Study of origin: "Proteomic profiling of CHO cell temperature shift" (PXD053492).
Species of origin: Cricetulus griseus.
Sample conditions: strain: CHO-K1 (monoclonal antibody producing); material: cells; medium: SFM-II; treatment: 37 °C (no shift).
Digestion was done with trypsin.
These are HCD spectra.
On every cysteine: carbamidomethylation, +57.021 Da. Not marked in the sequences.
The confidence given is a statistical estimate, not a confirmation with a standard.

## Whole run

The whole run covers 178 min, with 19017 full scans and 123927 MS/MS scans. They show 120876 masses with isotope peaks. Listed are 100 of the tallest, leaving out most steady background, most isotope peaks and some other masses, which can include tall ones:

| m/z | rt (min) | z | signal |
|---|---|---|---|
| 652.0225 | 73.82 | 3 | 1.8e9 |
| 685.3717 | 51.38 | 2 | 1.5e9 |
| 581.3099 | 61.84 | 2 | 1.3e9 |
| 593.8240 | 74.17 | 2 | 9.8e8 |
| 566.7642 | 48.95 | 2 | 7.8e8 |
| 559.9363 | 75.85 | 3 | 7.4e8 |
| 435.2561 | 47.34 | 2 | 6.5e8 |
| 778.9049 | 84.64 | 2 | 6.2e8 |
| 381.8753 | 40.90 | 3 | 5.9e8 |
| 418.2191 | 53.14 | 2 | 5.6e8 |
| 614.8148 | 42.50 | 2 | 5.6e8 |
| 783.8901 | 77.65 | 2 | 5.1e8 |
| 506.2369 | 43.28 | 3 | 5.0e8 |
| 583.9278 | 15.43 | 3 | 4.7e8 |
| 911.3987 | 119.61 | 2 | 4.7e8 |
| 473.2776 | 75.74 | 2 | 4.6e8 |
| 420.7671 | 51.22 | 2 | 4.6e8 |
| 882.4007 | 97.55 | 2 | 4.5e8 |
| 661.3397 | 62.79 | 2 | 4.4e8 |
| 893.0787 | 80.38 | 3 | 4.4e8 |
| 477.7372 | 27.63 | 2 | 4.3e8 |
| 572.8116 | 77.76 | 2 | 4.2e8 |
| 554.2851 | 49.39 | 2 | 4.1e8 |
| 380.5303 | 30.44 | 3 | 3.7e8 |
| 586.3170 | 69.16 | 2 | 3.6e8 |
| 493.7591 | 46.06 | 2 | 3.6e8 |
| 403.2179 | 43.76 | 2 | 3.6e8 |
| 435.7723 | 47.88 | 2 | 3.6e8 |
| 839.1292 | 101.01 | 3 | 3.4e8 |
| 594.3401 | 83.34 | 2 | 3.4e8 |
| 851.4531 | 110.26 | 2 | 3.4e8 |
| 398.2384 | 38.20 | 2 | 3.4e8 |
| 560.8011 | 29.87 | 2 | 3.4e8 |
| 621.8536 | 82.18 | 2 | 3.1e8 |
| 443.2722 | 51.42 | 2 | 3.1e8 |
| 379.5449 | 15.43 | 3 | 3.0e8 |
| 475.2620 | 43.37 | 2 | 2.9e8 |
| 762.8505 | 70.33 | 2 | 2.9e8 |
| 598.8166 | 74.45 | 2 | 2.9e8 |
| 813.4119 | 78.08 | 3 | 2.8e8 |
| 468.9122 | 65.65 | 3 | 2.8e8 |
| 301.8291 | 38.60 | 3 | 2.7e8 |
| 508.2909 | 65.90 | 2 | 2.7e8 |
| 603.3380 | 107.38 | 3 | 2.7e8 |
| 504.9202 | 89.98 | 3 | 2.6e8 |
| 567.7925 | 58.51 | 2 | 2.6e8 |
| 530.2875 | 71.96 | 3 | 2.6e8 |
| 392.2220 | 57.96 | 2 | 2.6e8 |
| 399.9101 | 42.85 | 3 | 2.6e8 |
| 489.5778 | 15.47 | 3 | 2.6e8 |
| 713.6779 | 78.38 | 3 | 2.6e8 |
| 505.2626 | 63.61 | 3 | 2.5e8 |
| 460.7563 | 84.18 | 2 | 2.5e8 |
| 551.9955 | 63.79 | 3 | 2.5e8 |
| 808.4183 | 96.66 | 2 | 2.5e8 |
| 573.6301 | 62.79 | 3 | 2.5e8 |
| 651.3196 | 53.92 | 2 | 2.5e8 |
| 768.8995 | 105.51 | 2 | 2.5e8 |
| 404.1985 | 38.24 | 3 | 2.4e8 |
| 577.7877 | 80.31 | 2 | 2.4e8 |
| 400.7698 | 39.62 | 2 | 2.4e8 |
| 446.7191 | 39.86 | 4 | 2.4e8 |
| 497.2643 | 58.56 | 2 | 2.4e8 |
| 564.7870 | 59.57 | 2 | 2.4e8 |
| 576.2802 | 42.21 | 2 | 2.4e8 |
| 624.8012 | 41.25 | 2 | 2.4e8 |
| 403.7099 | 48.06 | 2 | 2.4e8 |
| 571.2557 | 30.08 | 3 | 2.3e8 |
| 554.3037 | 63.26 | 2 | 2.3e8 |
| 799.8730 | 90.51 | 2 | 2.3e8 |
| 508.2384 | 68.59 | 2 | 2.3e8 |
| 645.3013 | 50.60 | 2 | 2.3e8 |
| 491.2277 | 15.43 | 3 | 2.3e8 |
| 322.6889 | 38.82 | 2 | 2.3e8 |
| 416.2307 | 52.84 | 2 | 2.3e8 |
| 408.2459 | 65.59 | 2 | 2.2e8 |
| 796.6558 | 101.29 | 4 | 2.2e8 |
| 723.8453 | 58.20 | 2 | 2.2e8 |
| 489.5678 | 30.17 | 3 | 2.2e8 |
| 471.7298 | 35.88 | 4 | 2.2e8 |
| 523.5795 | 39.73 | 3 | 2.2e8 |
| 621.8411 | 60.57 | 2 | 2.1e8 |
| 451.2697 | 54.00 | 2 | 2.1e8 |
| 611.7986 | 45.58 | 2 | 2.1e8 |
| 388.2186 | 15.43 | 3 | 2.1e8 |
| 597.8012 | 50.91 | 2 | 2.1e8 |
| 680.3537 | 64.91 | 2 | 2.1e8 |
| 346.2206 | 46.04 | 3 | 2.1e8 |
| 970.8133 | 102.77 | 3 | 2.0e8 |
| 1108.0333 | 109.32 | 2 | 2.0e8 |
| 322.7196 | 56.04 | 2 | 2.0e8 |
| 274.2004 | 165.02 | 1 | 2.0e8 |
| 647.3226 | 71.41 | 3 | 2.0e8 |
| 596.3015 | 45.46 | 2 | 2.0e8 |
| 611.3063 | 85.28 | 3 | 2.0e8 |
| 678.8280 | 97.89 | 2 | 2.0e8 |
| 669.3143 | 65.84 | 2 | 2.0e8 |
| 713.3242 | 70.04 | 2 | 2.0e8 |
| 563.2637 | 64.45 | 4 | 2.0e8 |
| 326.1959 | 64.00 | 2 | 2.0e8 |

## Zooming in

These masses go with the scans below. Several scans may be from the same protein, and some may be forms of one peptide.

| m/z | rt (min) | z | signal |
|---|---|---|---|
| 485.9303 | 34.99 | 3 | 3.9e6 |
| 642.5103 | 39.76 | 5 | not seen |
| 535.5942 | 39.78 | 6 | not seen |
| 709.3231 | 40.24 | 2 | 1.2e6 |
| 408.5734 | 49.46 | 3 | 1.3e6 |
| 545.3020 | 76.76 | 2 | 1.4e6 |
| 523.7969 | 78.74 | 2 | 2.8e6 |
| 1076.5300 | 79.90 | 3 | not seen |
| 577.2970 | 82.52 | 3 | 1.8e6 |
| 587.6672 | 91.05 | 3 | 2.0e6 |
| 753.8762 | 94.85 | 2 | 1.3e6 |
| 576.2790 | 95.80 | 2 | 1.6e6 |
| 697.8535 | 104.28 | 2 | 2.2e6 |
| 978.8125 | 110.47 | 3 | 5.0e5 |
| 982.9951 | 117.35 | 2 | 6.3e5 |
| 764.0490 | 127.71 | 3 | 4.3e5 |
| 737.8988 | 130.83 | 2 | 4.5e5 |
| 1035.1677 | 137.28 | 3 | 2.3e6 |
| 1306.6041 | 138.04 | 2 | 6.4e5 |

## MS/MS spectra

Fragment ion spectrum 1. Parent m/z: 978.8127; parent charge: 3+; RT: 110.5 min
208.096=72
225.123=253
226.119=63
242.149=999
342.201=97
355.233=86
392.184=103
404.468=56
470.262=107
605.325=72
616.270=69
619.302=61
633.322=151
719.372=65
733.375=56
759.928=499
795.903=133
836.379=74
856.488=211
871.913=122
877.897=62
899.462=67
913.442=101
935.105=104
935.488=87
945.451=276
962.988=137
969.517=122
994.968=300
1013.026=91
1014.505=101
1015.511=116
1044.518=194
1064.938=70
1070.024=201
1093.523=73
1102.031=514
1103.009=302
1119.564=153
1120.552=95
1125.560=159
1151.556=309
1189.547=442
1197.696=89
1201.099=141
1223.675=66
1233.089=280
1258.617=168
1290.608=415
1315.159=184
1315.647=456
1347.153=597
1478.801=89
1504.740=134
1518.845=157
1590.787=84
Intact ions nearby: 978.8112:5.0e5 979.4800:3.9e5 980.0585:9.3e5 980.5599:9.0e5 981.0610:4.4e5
First choice: LQLDYVDVVFANRPDPNTPM[Oxidation]EETVR
Estimated confidence: near certain, 99%
Next best: nothing close
From: Voltage-gated potassium channel subunit beta-2 (Kcnab2, A0A8C2LH58)
Ions assigned:
225.123 → b2-17
242.149 → b2
355.233 → b3
470.262 → b4
605.325 → a5
633.322 → b5
836.379 → y14^2
871.913 → y15^2
913.442 → b16-17^2
945.451 → y16^2
994.968 → y17^2
1044.518 → y18^2
1070.024 → y19-64^2
1093.523 → y19-17^2
1102.031 → y19^2
1151.556 → b20^2
1189.547 → y10
1233.089 → y21^2
1290.608 → y22^2
1347.153 → y23^2

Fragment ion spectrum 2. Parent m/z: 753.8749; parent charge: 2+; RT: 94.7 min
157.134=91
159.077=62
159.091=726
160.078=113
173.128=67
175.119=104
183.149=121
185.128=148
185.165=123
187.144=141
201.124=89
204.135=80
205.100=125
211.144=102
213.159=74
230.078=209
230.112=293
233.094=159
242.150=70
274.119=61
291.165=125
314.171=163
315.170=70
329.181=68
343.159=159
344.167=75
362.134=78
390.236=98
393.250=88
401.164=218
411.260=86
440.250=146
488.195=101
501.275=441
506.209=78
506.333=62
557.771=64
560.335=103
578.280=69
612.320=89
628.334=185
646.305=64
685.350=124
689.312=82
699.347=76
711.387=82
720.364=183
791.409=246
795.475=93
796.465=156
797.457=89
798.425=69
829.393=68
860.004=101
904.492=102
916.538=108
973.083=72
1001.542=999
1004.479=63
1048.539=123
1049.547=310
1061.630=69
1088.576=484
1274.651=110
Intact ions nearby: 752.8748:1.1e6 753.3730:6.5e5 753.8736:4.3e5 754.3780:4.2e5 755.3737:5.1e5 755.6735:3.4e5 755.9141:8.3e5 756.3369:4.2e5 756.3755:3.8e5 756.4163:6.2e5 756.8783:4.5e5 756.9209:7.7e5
First choice: MTWSPLACGIVSGK
Estimated confidence: near certain, 99%
Next best: nothing close
From: Voltage-gated potassium channel subunit beta-2 (Kcnab2, A0A8C2LH58)
Ions assigned:
157.134 → internal LA-28
159.091 → immonium W
183.149 → internal PL-28
185.128 → internal LA
185.165 → internal IV-28
204.135 → y2
205.100 → a2
211.144 → internal PL
213.159 → internal IV
233.094 → b2
274.119 → internal WS
291.165 → y3
390.236 → y4
401.164 → b3-18
488.195 → b4-18
501.275 → y10^2
506.209 → b4
560.335 → y6
720.364 → y7
791.409 → y8
904.492 → y9
1001.542 → y10
1088.576 → y11
1274.651 → y12

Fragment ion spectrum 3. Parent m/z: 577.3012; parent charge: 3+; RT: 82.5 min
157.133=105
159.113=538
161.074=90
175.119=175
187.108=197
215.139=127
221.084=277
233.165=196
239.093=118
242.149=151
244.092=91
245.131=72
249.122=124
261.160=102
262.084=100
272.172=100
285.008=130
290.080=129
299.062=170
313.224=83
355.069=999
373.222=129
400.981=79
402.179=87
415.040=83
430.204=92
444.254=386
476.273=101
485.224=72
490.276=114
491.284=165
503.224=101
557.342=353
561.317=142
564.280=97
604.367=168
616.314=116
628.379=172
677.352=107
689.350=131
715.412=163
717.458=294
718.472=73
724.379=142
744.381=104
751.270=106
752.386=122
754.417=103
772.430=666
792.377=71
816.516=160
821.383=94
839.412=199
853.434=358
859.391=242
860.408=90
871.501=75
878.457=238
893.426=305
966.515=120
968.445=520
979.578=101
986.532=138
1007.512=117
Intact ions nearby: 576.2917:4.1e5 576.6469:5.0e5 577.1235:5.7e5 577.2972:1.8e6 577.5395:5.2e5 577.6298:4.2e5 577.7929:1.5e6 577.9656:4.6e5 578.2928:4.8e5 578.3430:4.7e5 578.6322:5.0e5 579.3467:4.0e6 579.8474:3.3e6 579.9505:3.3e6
First choice: IQCTLQDVGSALATPR
Estimated confidence: near certain, 99%
Next best: nothing close
From: Corrinoid adenosyltransferase MMAB (Mmab, G3HI80)
Ions assigned:
175.119 → y1
242.149 → b2
272.172 → y2
373.222 → y3
402.179 → b3
444.254 → y4
485.224 → b4-18
503.224 → b4
557.342 → y5
616.314 → b5
628.379 → y6
715.412 → y7
744.381 → b6
754.417 → y8-18
772.430 → y8
859.391 → b7
871.501 → y9
986.532 → y10
Probably mixed in: CEFQDAYVLLSEKK [z=3] - b2 290.080, y4 491.284, y5 604.367, b6 751.270, y7 816.516, y8 979.578

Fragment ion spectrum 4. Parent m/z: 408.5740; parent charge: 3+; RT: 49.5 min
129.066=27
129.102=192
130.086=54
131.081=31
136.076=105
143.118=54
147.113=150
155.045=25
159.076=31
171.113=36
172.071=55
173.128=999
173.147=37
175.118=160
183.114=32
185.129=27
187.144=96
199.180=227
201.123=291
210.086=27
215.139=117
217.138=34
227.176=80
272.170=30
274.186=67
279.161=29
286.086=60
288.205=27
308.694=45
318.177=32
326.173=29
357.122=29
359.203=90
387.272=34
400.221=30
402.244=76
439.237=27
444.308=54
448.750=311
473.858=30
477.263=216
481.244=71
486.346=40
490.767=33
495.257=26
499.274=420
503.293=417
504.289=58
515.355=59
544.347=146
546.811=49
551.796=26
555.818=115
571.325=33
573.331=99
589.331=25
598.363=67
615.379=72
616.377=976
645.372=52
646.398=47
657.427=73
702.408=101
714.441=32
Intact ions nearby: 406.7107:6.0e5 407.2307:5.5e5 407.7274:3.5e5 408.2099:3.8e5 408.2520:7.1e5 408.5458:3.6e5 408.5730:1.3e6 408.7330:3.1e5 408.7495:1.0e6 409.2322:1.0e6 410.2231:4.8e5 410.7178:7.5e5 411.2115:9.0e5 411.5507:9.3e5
First choice: IITPLEERPR
Estimated confidence: near certain, 99%
Next best: nothing close
From: SH3 domain-containing protein 19 (Sh3d19, A0A9J7F3Y8)
Ions assigned:
175.118 → y1
199.180 → a2
227.176 → b2
272.170 → y2
279.161 → y4^2
400.221 → y6^2
448.750 → y7^2
499.274 → y8^2
546.811 → y9-18^2
555.818 → y9^2

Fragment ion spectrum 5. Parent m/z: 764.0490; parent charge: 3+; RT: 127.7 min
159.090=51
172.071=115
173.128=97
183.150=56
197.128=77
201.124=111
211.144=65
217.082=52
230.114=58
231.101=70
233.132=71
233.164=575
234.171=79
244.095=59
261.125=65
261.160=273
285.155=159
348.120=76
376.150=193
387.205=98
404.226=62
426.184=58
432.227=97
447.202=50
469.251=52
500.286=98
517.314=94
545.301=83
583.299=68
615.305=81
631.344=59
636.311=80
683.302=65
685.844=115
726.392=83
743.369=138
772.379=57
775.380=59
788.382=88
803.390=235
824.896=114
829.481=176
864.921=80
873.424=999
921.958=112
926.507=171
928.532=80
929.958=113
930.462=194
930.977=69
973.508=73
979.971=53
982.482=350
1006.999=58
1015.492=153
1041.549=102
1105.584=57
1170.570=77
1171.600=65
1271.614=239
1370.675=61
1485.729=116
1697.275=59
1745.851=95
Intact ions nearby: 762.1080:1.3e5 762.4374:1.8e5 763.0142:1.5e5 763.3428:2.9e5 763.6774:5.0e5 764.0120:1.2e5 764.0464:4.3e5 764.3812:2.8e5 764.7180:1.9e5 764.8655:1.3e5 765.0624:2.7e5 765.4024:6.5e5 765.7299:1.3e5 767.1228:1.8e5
First choice: FLGNLPYDVTEDSIKEFFR
Estimated confidence: near certain, 99%
Next best: nothing close
From: Eukaryotic translation initiation factor 4B (Eif4b, G3IH96)
Ions assigned:
172.071 → internal GN
173.128 → internal VT-28
183.150 → internal LP-28
201.124 → internal VT
211.144 → internal LP
233.164 → a2
261.125 → internal PY
261.160 → b2
285.155 → internal LGN
376.150 → internal PYD
404.226 → a4
432.227 → b4
469.251 → y3
517.314 → a5
545.301 → b5
636.311 → y10^2
685.844 → y11^2
726.392 → y5
743.369 → y12^2
788.382 → b7-17
824.896 → y13^2
864.921 → y14-17^2
873.424 → y14^2
926.507 → y7
929.958 → y15^2
930.462 → y15^2 13C
1006.999 → y17-17^2
1015.492 → y17^2
1041.549 → y8
1170.570 → y9
1271.614 → y10
1370.675 → y11
1485.729 → y12
1745.851 → y14

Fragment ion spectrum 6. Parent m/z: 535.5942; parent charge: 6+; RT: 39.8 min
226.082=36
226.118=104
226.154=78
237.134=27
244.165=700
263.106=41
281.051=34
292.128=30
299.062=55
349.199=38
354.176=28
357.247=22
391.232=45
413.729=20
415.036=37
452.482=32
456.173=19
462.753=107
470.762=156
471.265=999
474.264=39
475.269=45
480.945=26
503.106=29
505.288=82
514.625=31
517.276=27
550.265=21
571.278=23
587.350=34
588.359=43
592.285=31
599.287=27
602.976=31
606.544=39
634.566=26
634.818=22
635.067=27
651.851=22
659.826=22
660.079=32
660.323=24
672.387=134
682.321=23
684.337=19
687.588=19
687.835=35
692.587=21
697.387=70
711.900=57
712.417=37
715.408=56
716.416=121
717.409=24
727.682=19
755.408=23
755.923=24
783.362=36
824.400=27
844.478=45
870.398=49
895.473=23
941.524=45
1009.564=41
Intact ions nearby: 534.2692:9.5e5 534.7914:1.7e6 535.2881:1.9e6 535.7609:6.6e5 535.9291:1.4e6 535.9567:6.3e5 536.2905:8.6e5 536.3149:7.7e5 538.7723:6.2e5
First choice: SLENETLNKEEDCHSPTSKPSKPDQPLK
Estimated confidence: very likely, 85%
Next best: something else [long shot, 15%]
From: Eukaryotic translation initiation factor 4B (Eif4b, G3IH96)
Ions assigned:
349.199 → y6^2
357.247 → y3
505.288 → y9^2
571.278 → b10-17^2
602.976 → y16^3
684.337 → y18^3
697.387 → y6
711.900 → y13^2
755.408 → y14^2
870.398 → b23^3
895.473 → y8-17
1009.564 → y9
Probably mixed in: GAPQQIEVAR [z=2] - b3 226.118, b4 354.176, y4 474.264, y5 587.350, y6 715.408

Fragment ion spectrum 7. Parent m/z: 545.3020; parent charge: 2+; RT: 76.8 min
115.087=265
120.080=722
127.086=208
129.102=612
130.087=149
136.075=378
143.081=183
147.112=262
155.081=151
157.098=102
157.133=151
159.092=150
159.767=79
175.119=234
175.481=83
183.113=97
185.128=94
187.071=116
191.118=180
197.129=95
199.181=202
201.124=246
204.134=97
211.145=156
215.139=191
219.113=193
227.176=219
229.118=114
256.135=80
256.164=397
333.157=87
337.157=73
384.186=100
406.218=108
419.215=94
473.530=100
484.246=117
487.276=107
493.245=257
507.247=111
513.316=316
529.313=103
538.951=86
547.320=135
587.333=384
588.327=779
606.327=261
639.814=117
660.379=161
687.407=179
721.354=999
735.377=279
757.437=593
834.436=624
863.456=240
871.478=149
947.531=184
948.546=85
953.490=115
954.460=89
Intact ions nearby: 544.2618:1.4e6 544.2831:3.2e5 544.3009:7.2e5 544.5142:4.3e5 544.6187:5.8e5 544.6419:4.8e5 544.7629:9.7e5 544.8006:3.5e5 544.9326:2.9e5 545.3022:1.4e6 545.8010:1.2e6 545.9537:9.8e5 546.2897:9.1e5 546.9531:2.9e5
First choice: AALLDISCVK
Estimated confidence: near certain, 99%
Next best: nothing close
From: long-chain-fatty-acid--CoA ligase (LOC100772169, A0A8C2M8S7)
Ions assigned:
115.087 → a2
129.102 → y1-18
130.087 → y1-17
143.081 → b2
147.112 → y1
256.164 → b3
406.218 → y3
493.245 → y4
606.327 → y5
721.354 → y6
834.436 → y7
947.531 → y8
Probably mixed in: FANPFPAAVR [z=2] - y1 175.119, b2 219.113, b3 333.157, y5 513.316, y6 660.379, y7 757.437, y8 871.478

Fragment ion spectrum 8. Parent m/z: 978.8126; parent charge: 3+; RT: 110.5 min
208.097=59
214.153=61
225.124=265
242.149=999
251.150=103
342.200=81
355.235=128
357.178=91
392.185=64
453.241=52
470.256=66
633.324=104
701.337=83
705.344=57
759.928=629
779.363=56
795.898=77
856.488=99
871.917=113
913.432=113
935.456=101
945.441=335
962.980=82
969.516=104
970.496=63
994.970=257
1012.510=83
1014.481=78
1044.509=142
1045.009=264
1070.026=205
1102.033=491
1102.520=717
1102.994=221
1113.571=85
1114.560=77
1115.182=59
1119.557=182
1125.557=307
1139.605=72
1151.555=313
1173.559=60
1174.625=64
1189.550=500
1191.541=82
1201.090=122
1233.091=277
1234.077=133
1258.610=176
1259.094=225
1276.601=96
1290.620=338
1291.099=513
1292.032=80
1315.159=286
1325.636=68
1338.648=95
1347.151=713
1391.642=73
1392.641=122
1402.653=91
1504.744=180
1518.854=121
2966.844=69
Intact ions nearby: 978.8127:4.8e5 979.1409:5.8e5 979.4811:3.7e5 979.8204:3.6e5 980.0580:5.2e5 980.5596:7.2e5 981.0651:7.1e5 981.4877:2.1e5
The same precursor as scan 1 and at about the same time. Shared peaks include scan 1's y15^2, y16^2, y17^2, y18^2, y19^2, y21^2, y22^2 and y23^2.
First choice: LQLDYVDVVFANRPDPNTPM[Oxidation]EETVR
Estimated confidence: near certain, 99%
Next best: nothing close
From: Voltage-gated potassium channel subunit beta-2 (Kcnab2, A0A8C2LH58)
Ions assigned:
214.153 → a2
225.124 → b2-17
242.149 → b2
355.235 → b3
357.178 → internal QLD
453.241 → b4-17
470.256 → b4
633.324 → b5
779.363 → y13^2
871.917 → y15^2
945.441 → y16^2
962.980 → y17-64^2
970.496 → b17-17^2
994.970 → y17^2
1012.510 → y18-64^2
1044.509 → y18^2
1045.009 → y18^2 13C
1070.026 → y19-64^2
1102.033 → y19^2
1125.557 → y10-64
1151.555 → b20^2
1174.625 → b10-18
1189.550 → y10
1201.090 → y21-64^2
1233.091 → y21^2
1258.610 → y22-64^2
1290.620 → y22^2
1338.648 → y23-17^2
1347.151 → y23^2
1402.653 → y24-17^2

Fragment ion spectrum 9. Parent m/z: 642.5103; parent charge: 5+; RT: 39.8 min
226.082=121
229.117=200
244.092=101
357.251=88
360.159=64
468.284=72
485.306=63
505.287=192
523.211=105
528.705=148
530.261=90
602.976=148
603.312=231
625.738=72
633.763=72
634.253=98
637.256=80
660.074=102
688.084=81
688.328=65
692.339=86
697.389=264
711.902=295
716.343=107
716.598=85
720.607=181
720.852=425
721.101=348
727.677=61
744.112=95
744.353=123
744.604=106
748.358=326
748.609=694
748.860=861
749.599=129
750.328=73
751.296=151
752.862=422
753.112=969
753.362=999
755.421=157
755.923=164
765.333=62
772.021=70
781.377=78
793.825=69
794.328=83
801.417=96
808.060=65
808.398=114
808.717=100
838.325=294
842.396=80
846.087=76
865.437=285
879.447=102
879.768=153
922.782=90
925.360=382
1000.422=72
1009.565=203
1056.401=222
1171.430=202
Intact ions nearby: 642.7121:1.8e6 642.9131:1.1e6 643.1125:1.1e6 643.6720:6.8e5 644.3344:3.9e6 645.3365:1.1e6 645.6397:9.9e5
The same neutral mass as scan 6, at another charge and at about the same time. The peaks in common include scan 6's y3, y6, y9, y9^2, y13^2, y14^2 and y16^3.
First choice: SLENETLNKEEDCHSPTSKPSKPDQPLK
Estimated confidence: very likely, 90%
Next best: nothing close
From: Eukaryotic translation initiation factor 4B (Eif4b, G3IH96)
Ions assigned:
357.251 → y3
468.284 → y4-17
485.306 → y4
505.287 → y9^2
602.976 → y16^3
603.312 → y16^3 13C
697.389 → y6
711.902 → y13^2
755.421 → y14^2
755.923 → y14^2 13C
808.060 → y21^3
808.398 → y21^3 13C
879.447 → y23^3
1009.565 → y9
Probably mixed in: IDMSSNNGCMR [z=2] - b2 229.117, b3 360.159, y4 523.211, y5 637.256, y6 751.296, y7 838.325, y8 925.360, y9 1056.401, y10 1171.430

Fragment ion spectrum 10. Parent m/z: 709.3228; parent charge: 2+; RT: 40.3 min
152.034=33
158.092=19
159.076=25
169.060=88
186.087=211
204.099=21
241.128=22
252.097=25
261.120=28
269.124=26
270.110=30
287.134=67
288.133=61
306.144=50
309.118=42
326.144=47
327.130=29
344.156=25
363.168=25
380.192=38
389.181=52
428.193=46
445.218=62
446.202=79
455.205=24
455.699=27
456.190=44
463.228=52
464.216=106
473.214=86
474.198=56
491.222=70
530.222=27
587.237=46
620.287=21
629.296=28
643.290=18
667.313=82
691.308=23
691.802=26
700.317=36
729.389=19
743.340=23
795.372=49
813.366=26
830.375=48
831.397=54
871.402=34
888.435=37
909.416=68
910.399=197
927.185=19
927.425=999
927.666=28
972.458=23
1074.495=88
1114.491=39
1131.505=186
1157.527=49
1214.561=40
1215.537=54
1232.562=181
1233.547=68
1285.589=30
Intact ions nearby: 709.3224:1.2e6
First choice: GQTGFPSRGPGDGAN
Estimated confidence: near certain, 99%
Next best: nothing close
From: Eukaryotic translation initiation factor 4B (Eif4b, G3IH96)
Ions assigned:
158.092 → a2
159.076 → internal TG
169.060 → b2-17
186.087 → b2
204.099 → y2
261.120 → y3
269.124 → b3-18
270.110 → b3-17
287.134 → b3
288.133 → internal TGF-18
306.144 → internal TGF
326.144 → b4-18
327.130 → b4-17
344.156 → b4
363.168 → y8-18^2
389.181 → internal GFPS
455.205 → y10-18^2
455.699 → y10-17^2
463.228 → a5
464.216 → y10^2
473.214 → b5-18
474.198 → b5-17
491.222 → b5
530.222 → y6
587.237 → y7
643.290 → b14^2
700.317 → parent-18^2
743.340 → y8
830.375 → y9
831.397 → b8
871.402 → b9-17
888.435 → b9
909.416 → y10-18
910.399 → y10-17
927.425 → y10
1074.495 → y11
1114.491 → y12-17
1131.505 → y12
1157.527 → b12
1214.561 → b13
1215.537 → y13-17
1232.562 → y13
1285.589 → b14

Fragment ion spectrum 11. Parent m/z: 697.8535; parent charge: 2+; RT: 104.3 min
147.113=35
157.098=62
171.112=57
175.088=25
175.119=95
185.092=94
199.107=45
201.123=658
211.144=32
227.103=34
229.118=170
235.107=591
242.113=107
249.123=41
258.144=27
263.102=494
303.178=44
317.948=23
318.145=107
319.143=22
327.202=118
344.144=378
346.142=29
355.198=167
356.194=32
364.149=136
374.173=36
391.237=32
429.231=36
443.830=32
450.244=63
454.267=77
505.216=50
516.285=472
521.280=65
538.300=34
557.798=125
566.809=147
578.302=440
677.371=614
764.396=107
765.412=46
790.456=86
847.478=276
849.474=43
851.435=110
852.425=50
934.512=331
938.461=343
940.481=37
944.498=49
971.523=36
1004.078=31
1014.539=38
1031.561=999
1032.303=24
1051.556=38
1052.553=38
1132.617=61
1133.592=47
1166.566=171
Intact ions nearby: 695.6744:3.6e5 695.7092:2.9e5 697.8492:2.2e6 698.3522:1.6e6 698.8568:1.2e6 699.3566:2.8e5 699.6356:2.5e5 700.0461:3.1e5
First choice: DFTPSGIVGAFQR
Estimated confidence: near certain, 99%
Next best: nothing close
From: ATP synthase F(0) complex subunit f, mitochondrial (Atp5mf, A0A8C2MD74)
Ions assigned:
157.098 → internal VG
171.112 → internal GI
175.119 → y1
185.092 → internal PS
199.107 → internal TP
235.107 → a2
242.113 → internal PSG
249.123 → internal FT
258.144 → internal SGI
263.102 → b2
303.178 → y2
327.202 → internal GIVG
346.142 → b3-18
355.198 → internal PSGI
364.149 → b3
450.244 → y3
454.267 → internal PSGIV
516.285 → y10^2
521.280 → y4
557.798 → y11-18^2
566.809 → y11^2
578.302 → y5
677.371 → y6
790.456 → y7
847.478 → y8
934.512 → y9
1014.539 → y10-17
1031.561 → y10
1132.617 → y11

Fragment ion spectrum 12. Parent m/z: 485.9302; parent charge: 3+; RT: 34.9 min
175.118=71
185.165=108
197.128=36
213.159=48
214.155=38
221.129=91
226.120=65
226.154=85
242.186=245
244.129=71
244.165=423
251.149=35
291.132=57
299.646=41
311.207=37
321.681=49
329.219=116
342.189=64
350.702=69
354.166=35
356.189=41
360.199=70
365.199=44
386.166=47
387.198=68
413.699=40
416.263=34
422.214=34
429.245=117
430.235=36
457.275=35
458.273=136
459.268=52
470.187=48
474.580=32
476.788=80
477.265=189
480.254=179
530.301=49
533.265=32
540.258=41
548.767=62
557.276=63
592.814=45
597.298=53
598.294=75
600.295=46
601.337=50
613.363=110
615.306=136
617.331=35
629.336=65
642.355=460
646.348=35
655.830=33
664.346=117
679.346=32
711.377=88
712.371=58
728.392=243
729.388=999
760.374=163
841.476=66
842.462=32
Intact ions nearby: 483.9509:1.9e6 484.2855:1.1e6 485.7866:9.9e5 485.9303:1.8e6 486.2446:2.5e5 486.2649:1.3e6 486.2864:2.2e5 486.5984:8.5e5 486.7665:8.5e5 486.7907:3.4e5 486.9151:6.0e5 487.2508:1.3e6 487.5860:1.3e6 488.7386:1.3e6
First choice: KDENKIDGVNVPK
Estimated confidence: near certain, 99%
Next best: nothing close
From: Eukaryotic translation initiation factor 4B (Eif4b, G3IH96)
Ions assigned:
226.120 → b2-18
226.154 → y2-18
244.129 → b2
244.165 → y2
299.646 → b5-17^2
356.189 → b6-17^2
386.166 → internal DGVN
413.699 → b7-17^2
422.214 → b7^2
457.275 → y4
470.187 → b4-17
480.254 → parent-17^3
548.767 → b10-17^2
557.276 → b10^2
597.298 → b5-18
613.363 → y6
615.306 → b5
655.830 → y12-17^2
664.346 → y12^2
728.392 → b6
841.476 → y8

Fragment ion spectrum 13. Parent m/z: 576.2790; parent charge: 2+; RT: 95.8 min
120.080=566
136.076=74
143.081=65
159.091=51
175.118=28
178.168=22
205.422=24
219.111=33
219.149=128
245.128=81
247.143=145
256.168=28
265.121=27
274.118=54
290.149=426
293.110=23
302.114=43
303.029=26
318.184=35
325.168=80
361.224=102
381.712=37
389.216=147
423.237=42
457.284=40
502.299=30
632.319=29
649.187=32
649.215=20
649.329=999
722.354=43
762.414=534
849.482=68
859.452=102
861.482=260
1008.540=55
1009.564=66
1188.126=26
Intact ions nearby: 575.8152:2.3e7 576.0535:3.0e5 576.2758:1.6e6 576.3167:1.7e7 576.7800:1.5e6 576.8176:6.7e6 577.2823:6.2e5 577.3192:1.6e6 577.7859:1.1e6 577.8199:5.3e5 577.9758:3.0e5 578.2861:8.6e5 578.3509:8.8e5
First choice: no peptide assigned
Several fragments fit a peptide of similar m/z: AAFVLPEFTR [z=2] - b2 143.081, y1 175.118, b3 290.149, b4 389.216, y3 423.237, b5 502.299, y5 649.329, y6 762.414, y7 861.482

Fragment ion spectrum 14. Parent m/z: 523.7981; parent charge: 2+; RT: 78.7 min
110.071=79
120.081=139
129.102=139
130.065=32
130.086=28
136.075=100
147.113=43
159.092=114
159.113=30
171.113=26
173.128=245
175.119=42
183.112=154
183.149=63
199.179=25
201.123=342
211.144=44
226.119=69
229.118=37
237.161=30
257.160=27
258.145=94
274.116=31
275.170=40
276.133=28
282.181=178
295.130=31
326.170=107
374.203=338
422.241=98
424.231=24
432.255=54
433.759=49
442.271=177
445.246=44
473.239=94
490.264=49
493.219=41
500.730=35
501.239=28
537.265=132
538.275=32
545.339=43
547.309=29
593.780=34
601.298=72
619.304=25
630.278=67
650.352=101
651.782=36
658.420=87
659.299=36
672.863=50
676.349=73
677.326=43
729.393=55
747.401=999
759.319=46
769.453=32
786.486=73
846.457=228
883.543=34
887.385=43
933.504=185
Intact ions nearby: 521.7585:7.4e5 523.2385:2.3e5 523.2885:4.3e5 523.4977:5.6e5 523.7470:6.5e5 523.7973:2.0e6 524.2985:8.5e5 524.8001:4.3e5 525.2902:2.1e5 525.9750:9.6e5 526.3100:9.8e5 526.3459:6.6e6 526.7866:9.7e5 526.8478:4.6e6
First choice: ISVPIDFQK
Estimated confidence: near certain, 99%
Next best: nothing close
From: DNA primase (Prim1, G3HRM7)
Ions assigned:
120.081 → immonium F
129.102 → y1-18
130.086 → y1-17
147.113 → y1
173.128 → a2
183.112 → b2-18
183.149 → internal PI-28
201.123 → b2
211.144 → internal PI
229.118 → internal ID
257.160 → y2-18
258.145 → y2-17
275.170 → y2
276.133 → internal FQ
282.181 → b3-18
326.170 → internal PID
374.203 → y6^2
422.241 → y3
473.239 → internal PIDF
537.265 → y4
601.298 → internal PIDFQ
650.352 → y5
729.393 → y6-18
747.401 → y6
846.457 → y7
933.504 → y8

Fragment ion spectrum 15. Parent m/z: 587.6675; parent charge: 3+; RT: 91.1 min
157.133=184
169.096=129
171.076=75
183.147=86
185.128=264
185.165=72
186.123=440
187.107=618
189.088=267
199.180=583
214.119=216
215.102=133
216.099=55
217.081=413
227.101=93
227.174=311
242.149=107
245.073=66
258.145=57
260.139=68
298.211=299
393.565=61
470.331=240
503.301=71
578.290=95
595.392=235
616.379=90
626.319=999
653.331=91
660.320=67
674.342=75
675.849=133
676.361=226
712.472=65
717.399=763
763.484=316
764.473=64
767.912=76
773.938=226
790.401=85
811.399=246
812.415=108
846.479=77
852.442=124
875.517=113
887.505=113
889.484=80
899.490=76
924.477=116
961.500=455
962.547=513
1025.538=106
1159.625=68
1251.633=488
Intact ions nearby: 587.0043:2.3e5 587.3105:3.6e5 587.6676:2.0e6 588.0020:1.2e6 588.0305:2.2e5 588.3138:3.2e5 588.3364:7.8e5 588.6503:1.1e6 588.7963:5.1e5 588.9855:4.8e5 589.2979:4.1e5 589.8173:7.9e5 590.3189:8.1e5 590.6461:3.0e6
First choice: ILALVPETIHEELQR
Estimated confidence: near certain, 99%
Next best: nothing close
From: DNA primase (Prim1, G3HRM7)
Ions assigned:
199.180 → a2
227.174 → b2
298.211 → b3
578.290 → internal PETIH
626.319 → y10^2
674.342 → y5
675.849 → y11^2
767.912 → y13^2
811.399 → y6
924.477 → y7
1025.538 → y8
1251.633 → y10

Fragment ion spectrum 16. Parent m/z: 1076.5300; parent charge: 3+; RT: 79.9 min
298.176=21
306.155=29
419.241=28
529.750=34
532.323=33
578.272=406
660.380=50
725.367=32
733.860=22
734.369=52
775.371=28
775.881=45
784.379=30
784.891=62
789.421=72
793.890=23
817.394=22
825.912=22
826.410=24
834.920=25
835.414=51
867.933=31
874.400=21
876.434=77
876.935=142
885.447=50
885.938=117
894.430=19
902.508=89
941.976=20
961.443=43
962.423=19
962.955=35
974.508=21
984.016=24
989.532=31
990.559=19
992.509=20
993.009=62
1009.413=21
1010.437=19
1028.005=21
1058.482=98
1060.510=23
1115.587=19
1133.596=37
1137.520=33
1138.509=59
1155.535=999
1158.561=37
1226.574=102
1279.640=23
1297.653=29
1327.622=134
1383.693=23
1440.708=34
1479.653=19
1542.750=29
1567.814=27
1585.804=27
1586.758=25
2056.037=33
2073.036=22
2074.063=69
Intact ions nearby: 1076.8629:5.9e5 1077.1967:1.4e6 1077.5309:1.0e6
First choice: PAHILQEISGSYSTTTTITAPPSGGQQNGGEK
Estimated confidence: near certain, 99%
Next best: nothing close
From: Acyl-CoA desaturase 2 (LOC100750890, G3HZ97)
Ions assigned:
306.155 → b3
419.241 → b4
529.750 → y11^2
532.323 → b5
578.272 → y12^2
660.380 → b6
733.860 → b14-18^2
734.369 → b14-17^2
784.379 → b15-18^2
784.891 → b15-17^2
789.421 → b7
834.920 → b16-18^2
835.414 → b16-17^2
874.400 → y9
885.447 → b17-18^2
885.938 → b17-17^2
894.430 → b17^2
902.508 → b8
941.976 → b18-18^2
961.443 → y10
989.532 → b9
992.509 → b19-18^2
993.009 → b19-17^2
1028.005 → b20-18^2
1058.482 → y11
1115.587 → b11-18
1133.596 → b11
1137.520 → y12-18
1138.509 → y12-17
1155.535 → y12
1226.574 → y13
1279.640 → b12-17
1327.622 → y14
1383.693 → b13
1440.708 → y15
1585.804 → b15
2056.037 → b20-17
2073.036 → b20

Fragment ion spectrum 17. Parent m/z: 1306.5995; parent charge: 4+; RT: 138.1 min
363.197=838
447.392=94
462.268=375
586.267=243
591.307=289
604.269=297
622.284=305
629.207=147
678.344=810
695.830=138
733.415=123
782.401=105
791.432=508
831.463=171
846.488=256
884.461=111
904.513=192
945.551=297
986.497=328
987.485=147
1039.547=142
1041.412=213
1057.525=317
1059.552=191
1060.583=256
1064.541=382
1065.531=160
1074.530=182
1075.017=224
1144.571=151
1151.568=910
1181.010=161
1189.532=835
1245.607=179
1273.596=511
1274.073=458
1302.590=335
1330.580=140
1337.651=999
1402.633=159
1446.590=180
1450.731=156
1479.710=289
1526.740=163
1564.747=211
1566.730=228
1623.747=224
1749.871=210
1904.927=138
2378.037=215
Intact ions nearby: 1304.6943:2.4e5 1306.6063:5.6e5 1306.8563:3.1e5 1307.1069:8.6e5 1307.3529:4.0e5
First choice: unknown

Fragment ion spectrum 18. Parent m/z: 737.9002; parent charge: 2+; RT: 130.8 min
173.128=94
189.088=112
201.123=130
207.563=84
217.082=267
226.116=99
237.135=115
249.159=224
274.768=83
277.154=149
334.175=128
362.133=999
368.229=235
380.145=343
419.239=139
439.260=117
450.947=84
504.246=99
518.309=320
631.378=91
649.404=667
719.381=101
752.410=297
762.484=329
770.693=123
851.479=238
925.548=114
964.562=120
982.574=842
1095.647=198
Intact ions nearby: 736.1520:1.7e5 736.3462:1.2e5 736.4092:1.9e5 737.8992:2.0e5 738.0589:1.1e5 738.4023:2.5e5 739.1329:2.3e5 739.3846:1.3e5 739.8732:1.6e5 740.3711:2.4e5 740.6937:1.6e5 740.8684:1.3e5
First choice: DTYIGYLPLAHVL
Estimated confidence: near certain, 99%
Next best: nothing close
From: long-chain-fatty-acid--CoA ligase (LOC100772169, A0A8C2M8S7)
Ions assigned:
189.088 → a2
217.082 → b2
237.135 → internal HV
249.159 → internal YI-28
277.154 → internal YI
334.175 → internal YIG
362.133 → b3-18
368.229 → y3
380.145 → b3
419.239 → internal PLAH
439.260 → y4
518.309 → internal PLAHV
649.404 → y6
762.484 → y7
925.548 → y8
982.574 → y9
1095.647 → y10

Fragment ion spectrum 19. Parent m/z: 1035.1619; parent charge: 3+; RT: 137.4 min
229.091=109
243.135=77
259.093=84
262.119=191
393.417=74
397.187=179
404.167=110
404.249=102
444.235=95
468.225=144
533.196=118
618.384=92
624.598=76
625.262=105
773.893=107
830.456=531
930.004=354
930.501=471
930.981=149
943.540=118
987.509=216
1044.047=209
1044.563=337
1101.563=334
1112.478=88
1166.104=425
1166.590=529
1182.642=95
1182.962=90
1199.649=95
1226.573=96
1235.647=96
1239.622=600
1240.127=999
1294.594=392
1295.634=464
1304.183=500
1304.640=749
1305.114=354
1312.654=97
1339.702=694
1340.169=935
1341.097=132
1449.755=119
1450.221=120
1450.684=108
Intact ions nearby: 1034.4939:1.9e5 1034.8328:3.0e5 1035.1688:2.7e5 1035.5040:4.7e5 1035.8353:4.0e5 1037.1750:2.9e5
First choice: GFGYAEFEDLDSLLSALSLN[Deamidated]EESLGNRR
Estimated confidence: toss-up, 50%
Next best: GFGYAEFEDLDSLLSALSLNEESLGN[Deamidated]RR [long shot, 25%]; something else [long shot, 25%]
The site of the modification is ambiguous.
From: Eukaryotic translation initiation factor 4B (Eif4b, G3IH96), if the peptide is right
Ions assigned, taking the likeliest candidate:
243.135 → y4-17^2
259.093 → internal EE
262.119 → b3
625.262 → b6
773.893 → y14^2
830.456 → y15^2
930.501 → y17^2
1044.563 → y19^2
1166.590 → y21^2
1240.127 → y22^2
1295.634 → y23-18^2
1304.640 → y23^2
1340.169 → y24^2
1450.221 → y26^2

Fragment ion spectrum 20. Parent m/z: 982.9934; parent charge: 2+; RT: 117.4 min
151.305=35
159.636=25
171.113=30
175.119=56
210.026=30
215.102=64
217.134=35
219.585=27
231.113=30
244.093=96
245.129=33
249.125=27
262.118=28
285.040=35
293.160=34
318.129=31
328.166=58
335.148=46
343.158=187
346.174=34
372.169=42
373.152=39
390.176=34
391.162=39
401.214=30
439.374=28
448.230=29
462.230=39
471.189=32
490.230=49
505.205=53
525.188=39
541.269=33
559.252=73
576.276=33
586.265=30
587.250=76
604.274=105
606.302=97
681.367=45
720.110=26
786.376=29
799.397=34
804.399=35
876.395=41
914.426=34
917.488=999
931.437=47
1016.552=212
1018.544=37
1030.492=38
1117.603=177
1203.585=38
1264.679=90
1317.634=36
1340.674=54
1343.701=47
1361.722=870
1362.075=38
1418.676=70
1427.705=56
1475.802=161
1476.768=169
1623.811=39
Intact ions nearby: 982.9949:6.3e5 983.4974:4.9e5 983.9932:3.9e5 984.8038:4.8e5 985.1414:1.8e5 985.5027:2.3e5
First choice: VDQFNPFTVPTISAICR
Estimated confidence: near certain, 99%
Next best: nothing close
From: DNA primase (Prim1, G3HRM7)
Ions assigned:
175.119 → y1
215.102 → b2
217.134 → internal PF-28
231.113 → internal FT-18
244.093 → internal DQ
245.129 → internal PF
249.125 → internal FT
262.118 → internal FN
328.166 → internal PFT-18
335.148 → y2
343.158 → b3
346.174 → internal PFT
390.176 → internal QFN
391.162 → internal DQF
448.230 → y3
490.230 → b4
505.205 → internal DQFN
576.276 → a5
586.265 → b5-18
587.250 → b5-17
604.274 → b5
606.302 → y5
681.367 → y12^2
917.488 → y8
931.437 → b8-18
1016.552 → y9
1030.492 → b9-18
1117.603 → y10
1264.679 → y11
1343.701 → y12-18
1361.722 → y12

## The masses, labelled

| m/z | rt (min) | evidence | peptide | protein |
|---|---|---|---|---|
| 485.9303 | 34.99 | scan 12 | KDENKIDGVNVPK | Eif4b |
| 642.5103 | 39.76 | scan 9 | SLENETLNKEEDCHSPTSKPSKPDQPLK | Eif4b |
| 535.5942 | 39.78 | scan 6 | SLENETLNKEEDCHSPTSKPSKPDQPLK | Eif4b |
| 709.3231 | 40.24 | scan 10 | GQTGFPSRGPGDGAN | Eif4b |
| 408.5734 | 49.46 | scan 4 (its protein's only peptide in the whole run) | IITPLEERPR | Sh3d19 (rests on one peptide) |
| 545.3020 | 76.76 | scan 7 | AALLDISCVK | long-chain-fatty-acid--CoA ligase (A0A8C2M8S7) |
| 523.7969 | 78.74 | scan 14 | ISVPIDFQK | Prim1 |
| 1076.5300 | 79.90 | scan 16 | PAHILQEISGSYSTTTTITAPPSGGQQNGGEK | Acyl-CoA desaturase 2 (G3HZ97) |
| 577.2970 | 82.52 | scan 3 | IQCTLQDVGSALATPR | Mmab |
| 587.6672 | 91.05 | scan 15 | ILALVPETIHEELQR | Prim1 |
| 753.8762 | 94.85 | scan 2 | MTWSPLACGIVSGK | Kcnab2 |
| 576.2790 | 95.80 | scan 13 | not assigned | - |
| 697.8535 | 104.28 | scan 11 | DFTPSGIVGAFQR | Atp5mf |
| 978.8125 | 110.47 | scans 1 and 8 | LQLDYVDVVFANRPDPNTPM[Oxidation]EETVR | Kcnab2 |
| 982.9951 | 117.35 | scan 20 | VDQFNPFTVPTISAICR | Prim1 |
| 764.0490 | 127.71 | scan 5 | FLGNLPYDVTEDSIKEFFR | Eif4b |
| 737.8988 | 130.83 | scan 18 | DTYIGYLPLAHVL | long-chain-fatty-acid--CoA ligase (A0A8C2M8S7) |
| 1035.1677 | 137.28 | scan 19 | GFGYAEFEDLDSLLSALSLN[Deamidated]EESLGNRR (uncertain) | Eif4b, if the peptide is right |
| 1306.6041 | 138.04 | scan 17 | not assigned | - |

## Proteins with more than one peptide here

- Scans 1, 2 and 8: 2 peptides of Voltage-gated potassium channel subunit beta-2 (Kcnab2, A0A8C2LH58). These scans cover residues 133-157 and 227-240 of its 353 residues.
- Scans 5, 6, 9, 10 and 12: 4 peptides of Eukaryotic translation initiation factor 4B (Eif4b, G3IH96). These scans cover residues 99-117, 450-477 and 530-557 of its 616 residues. Scan 19 may belong here too.
- Scans 7 and 18: 2 peptides of long-chain-fatty-acid--CoA ligase (LOC100772169, A0A8C2M8S7). These scans cover residues 214-223 and 313-325 of its 711 residues.
- Scans 14, 15 and 20: 3 peptides of DNA primase (Prim1, G3HRM7). These scans cover residues 243-257 and 329-354 of its 419 residues.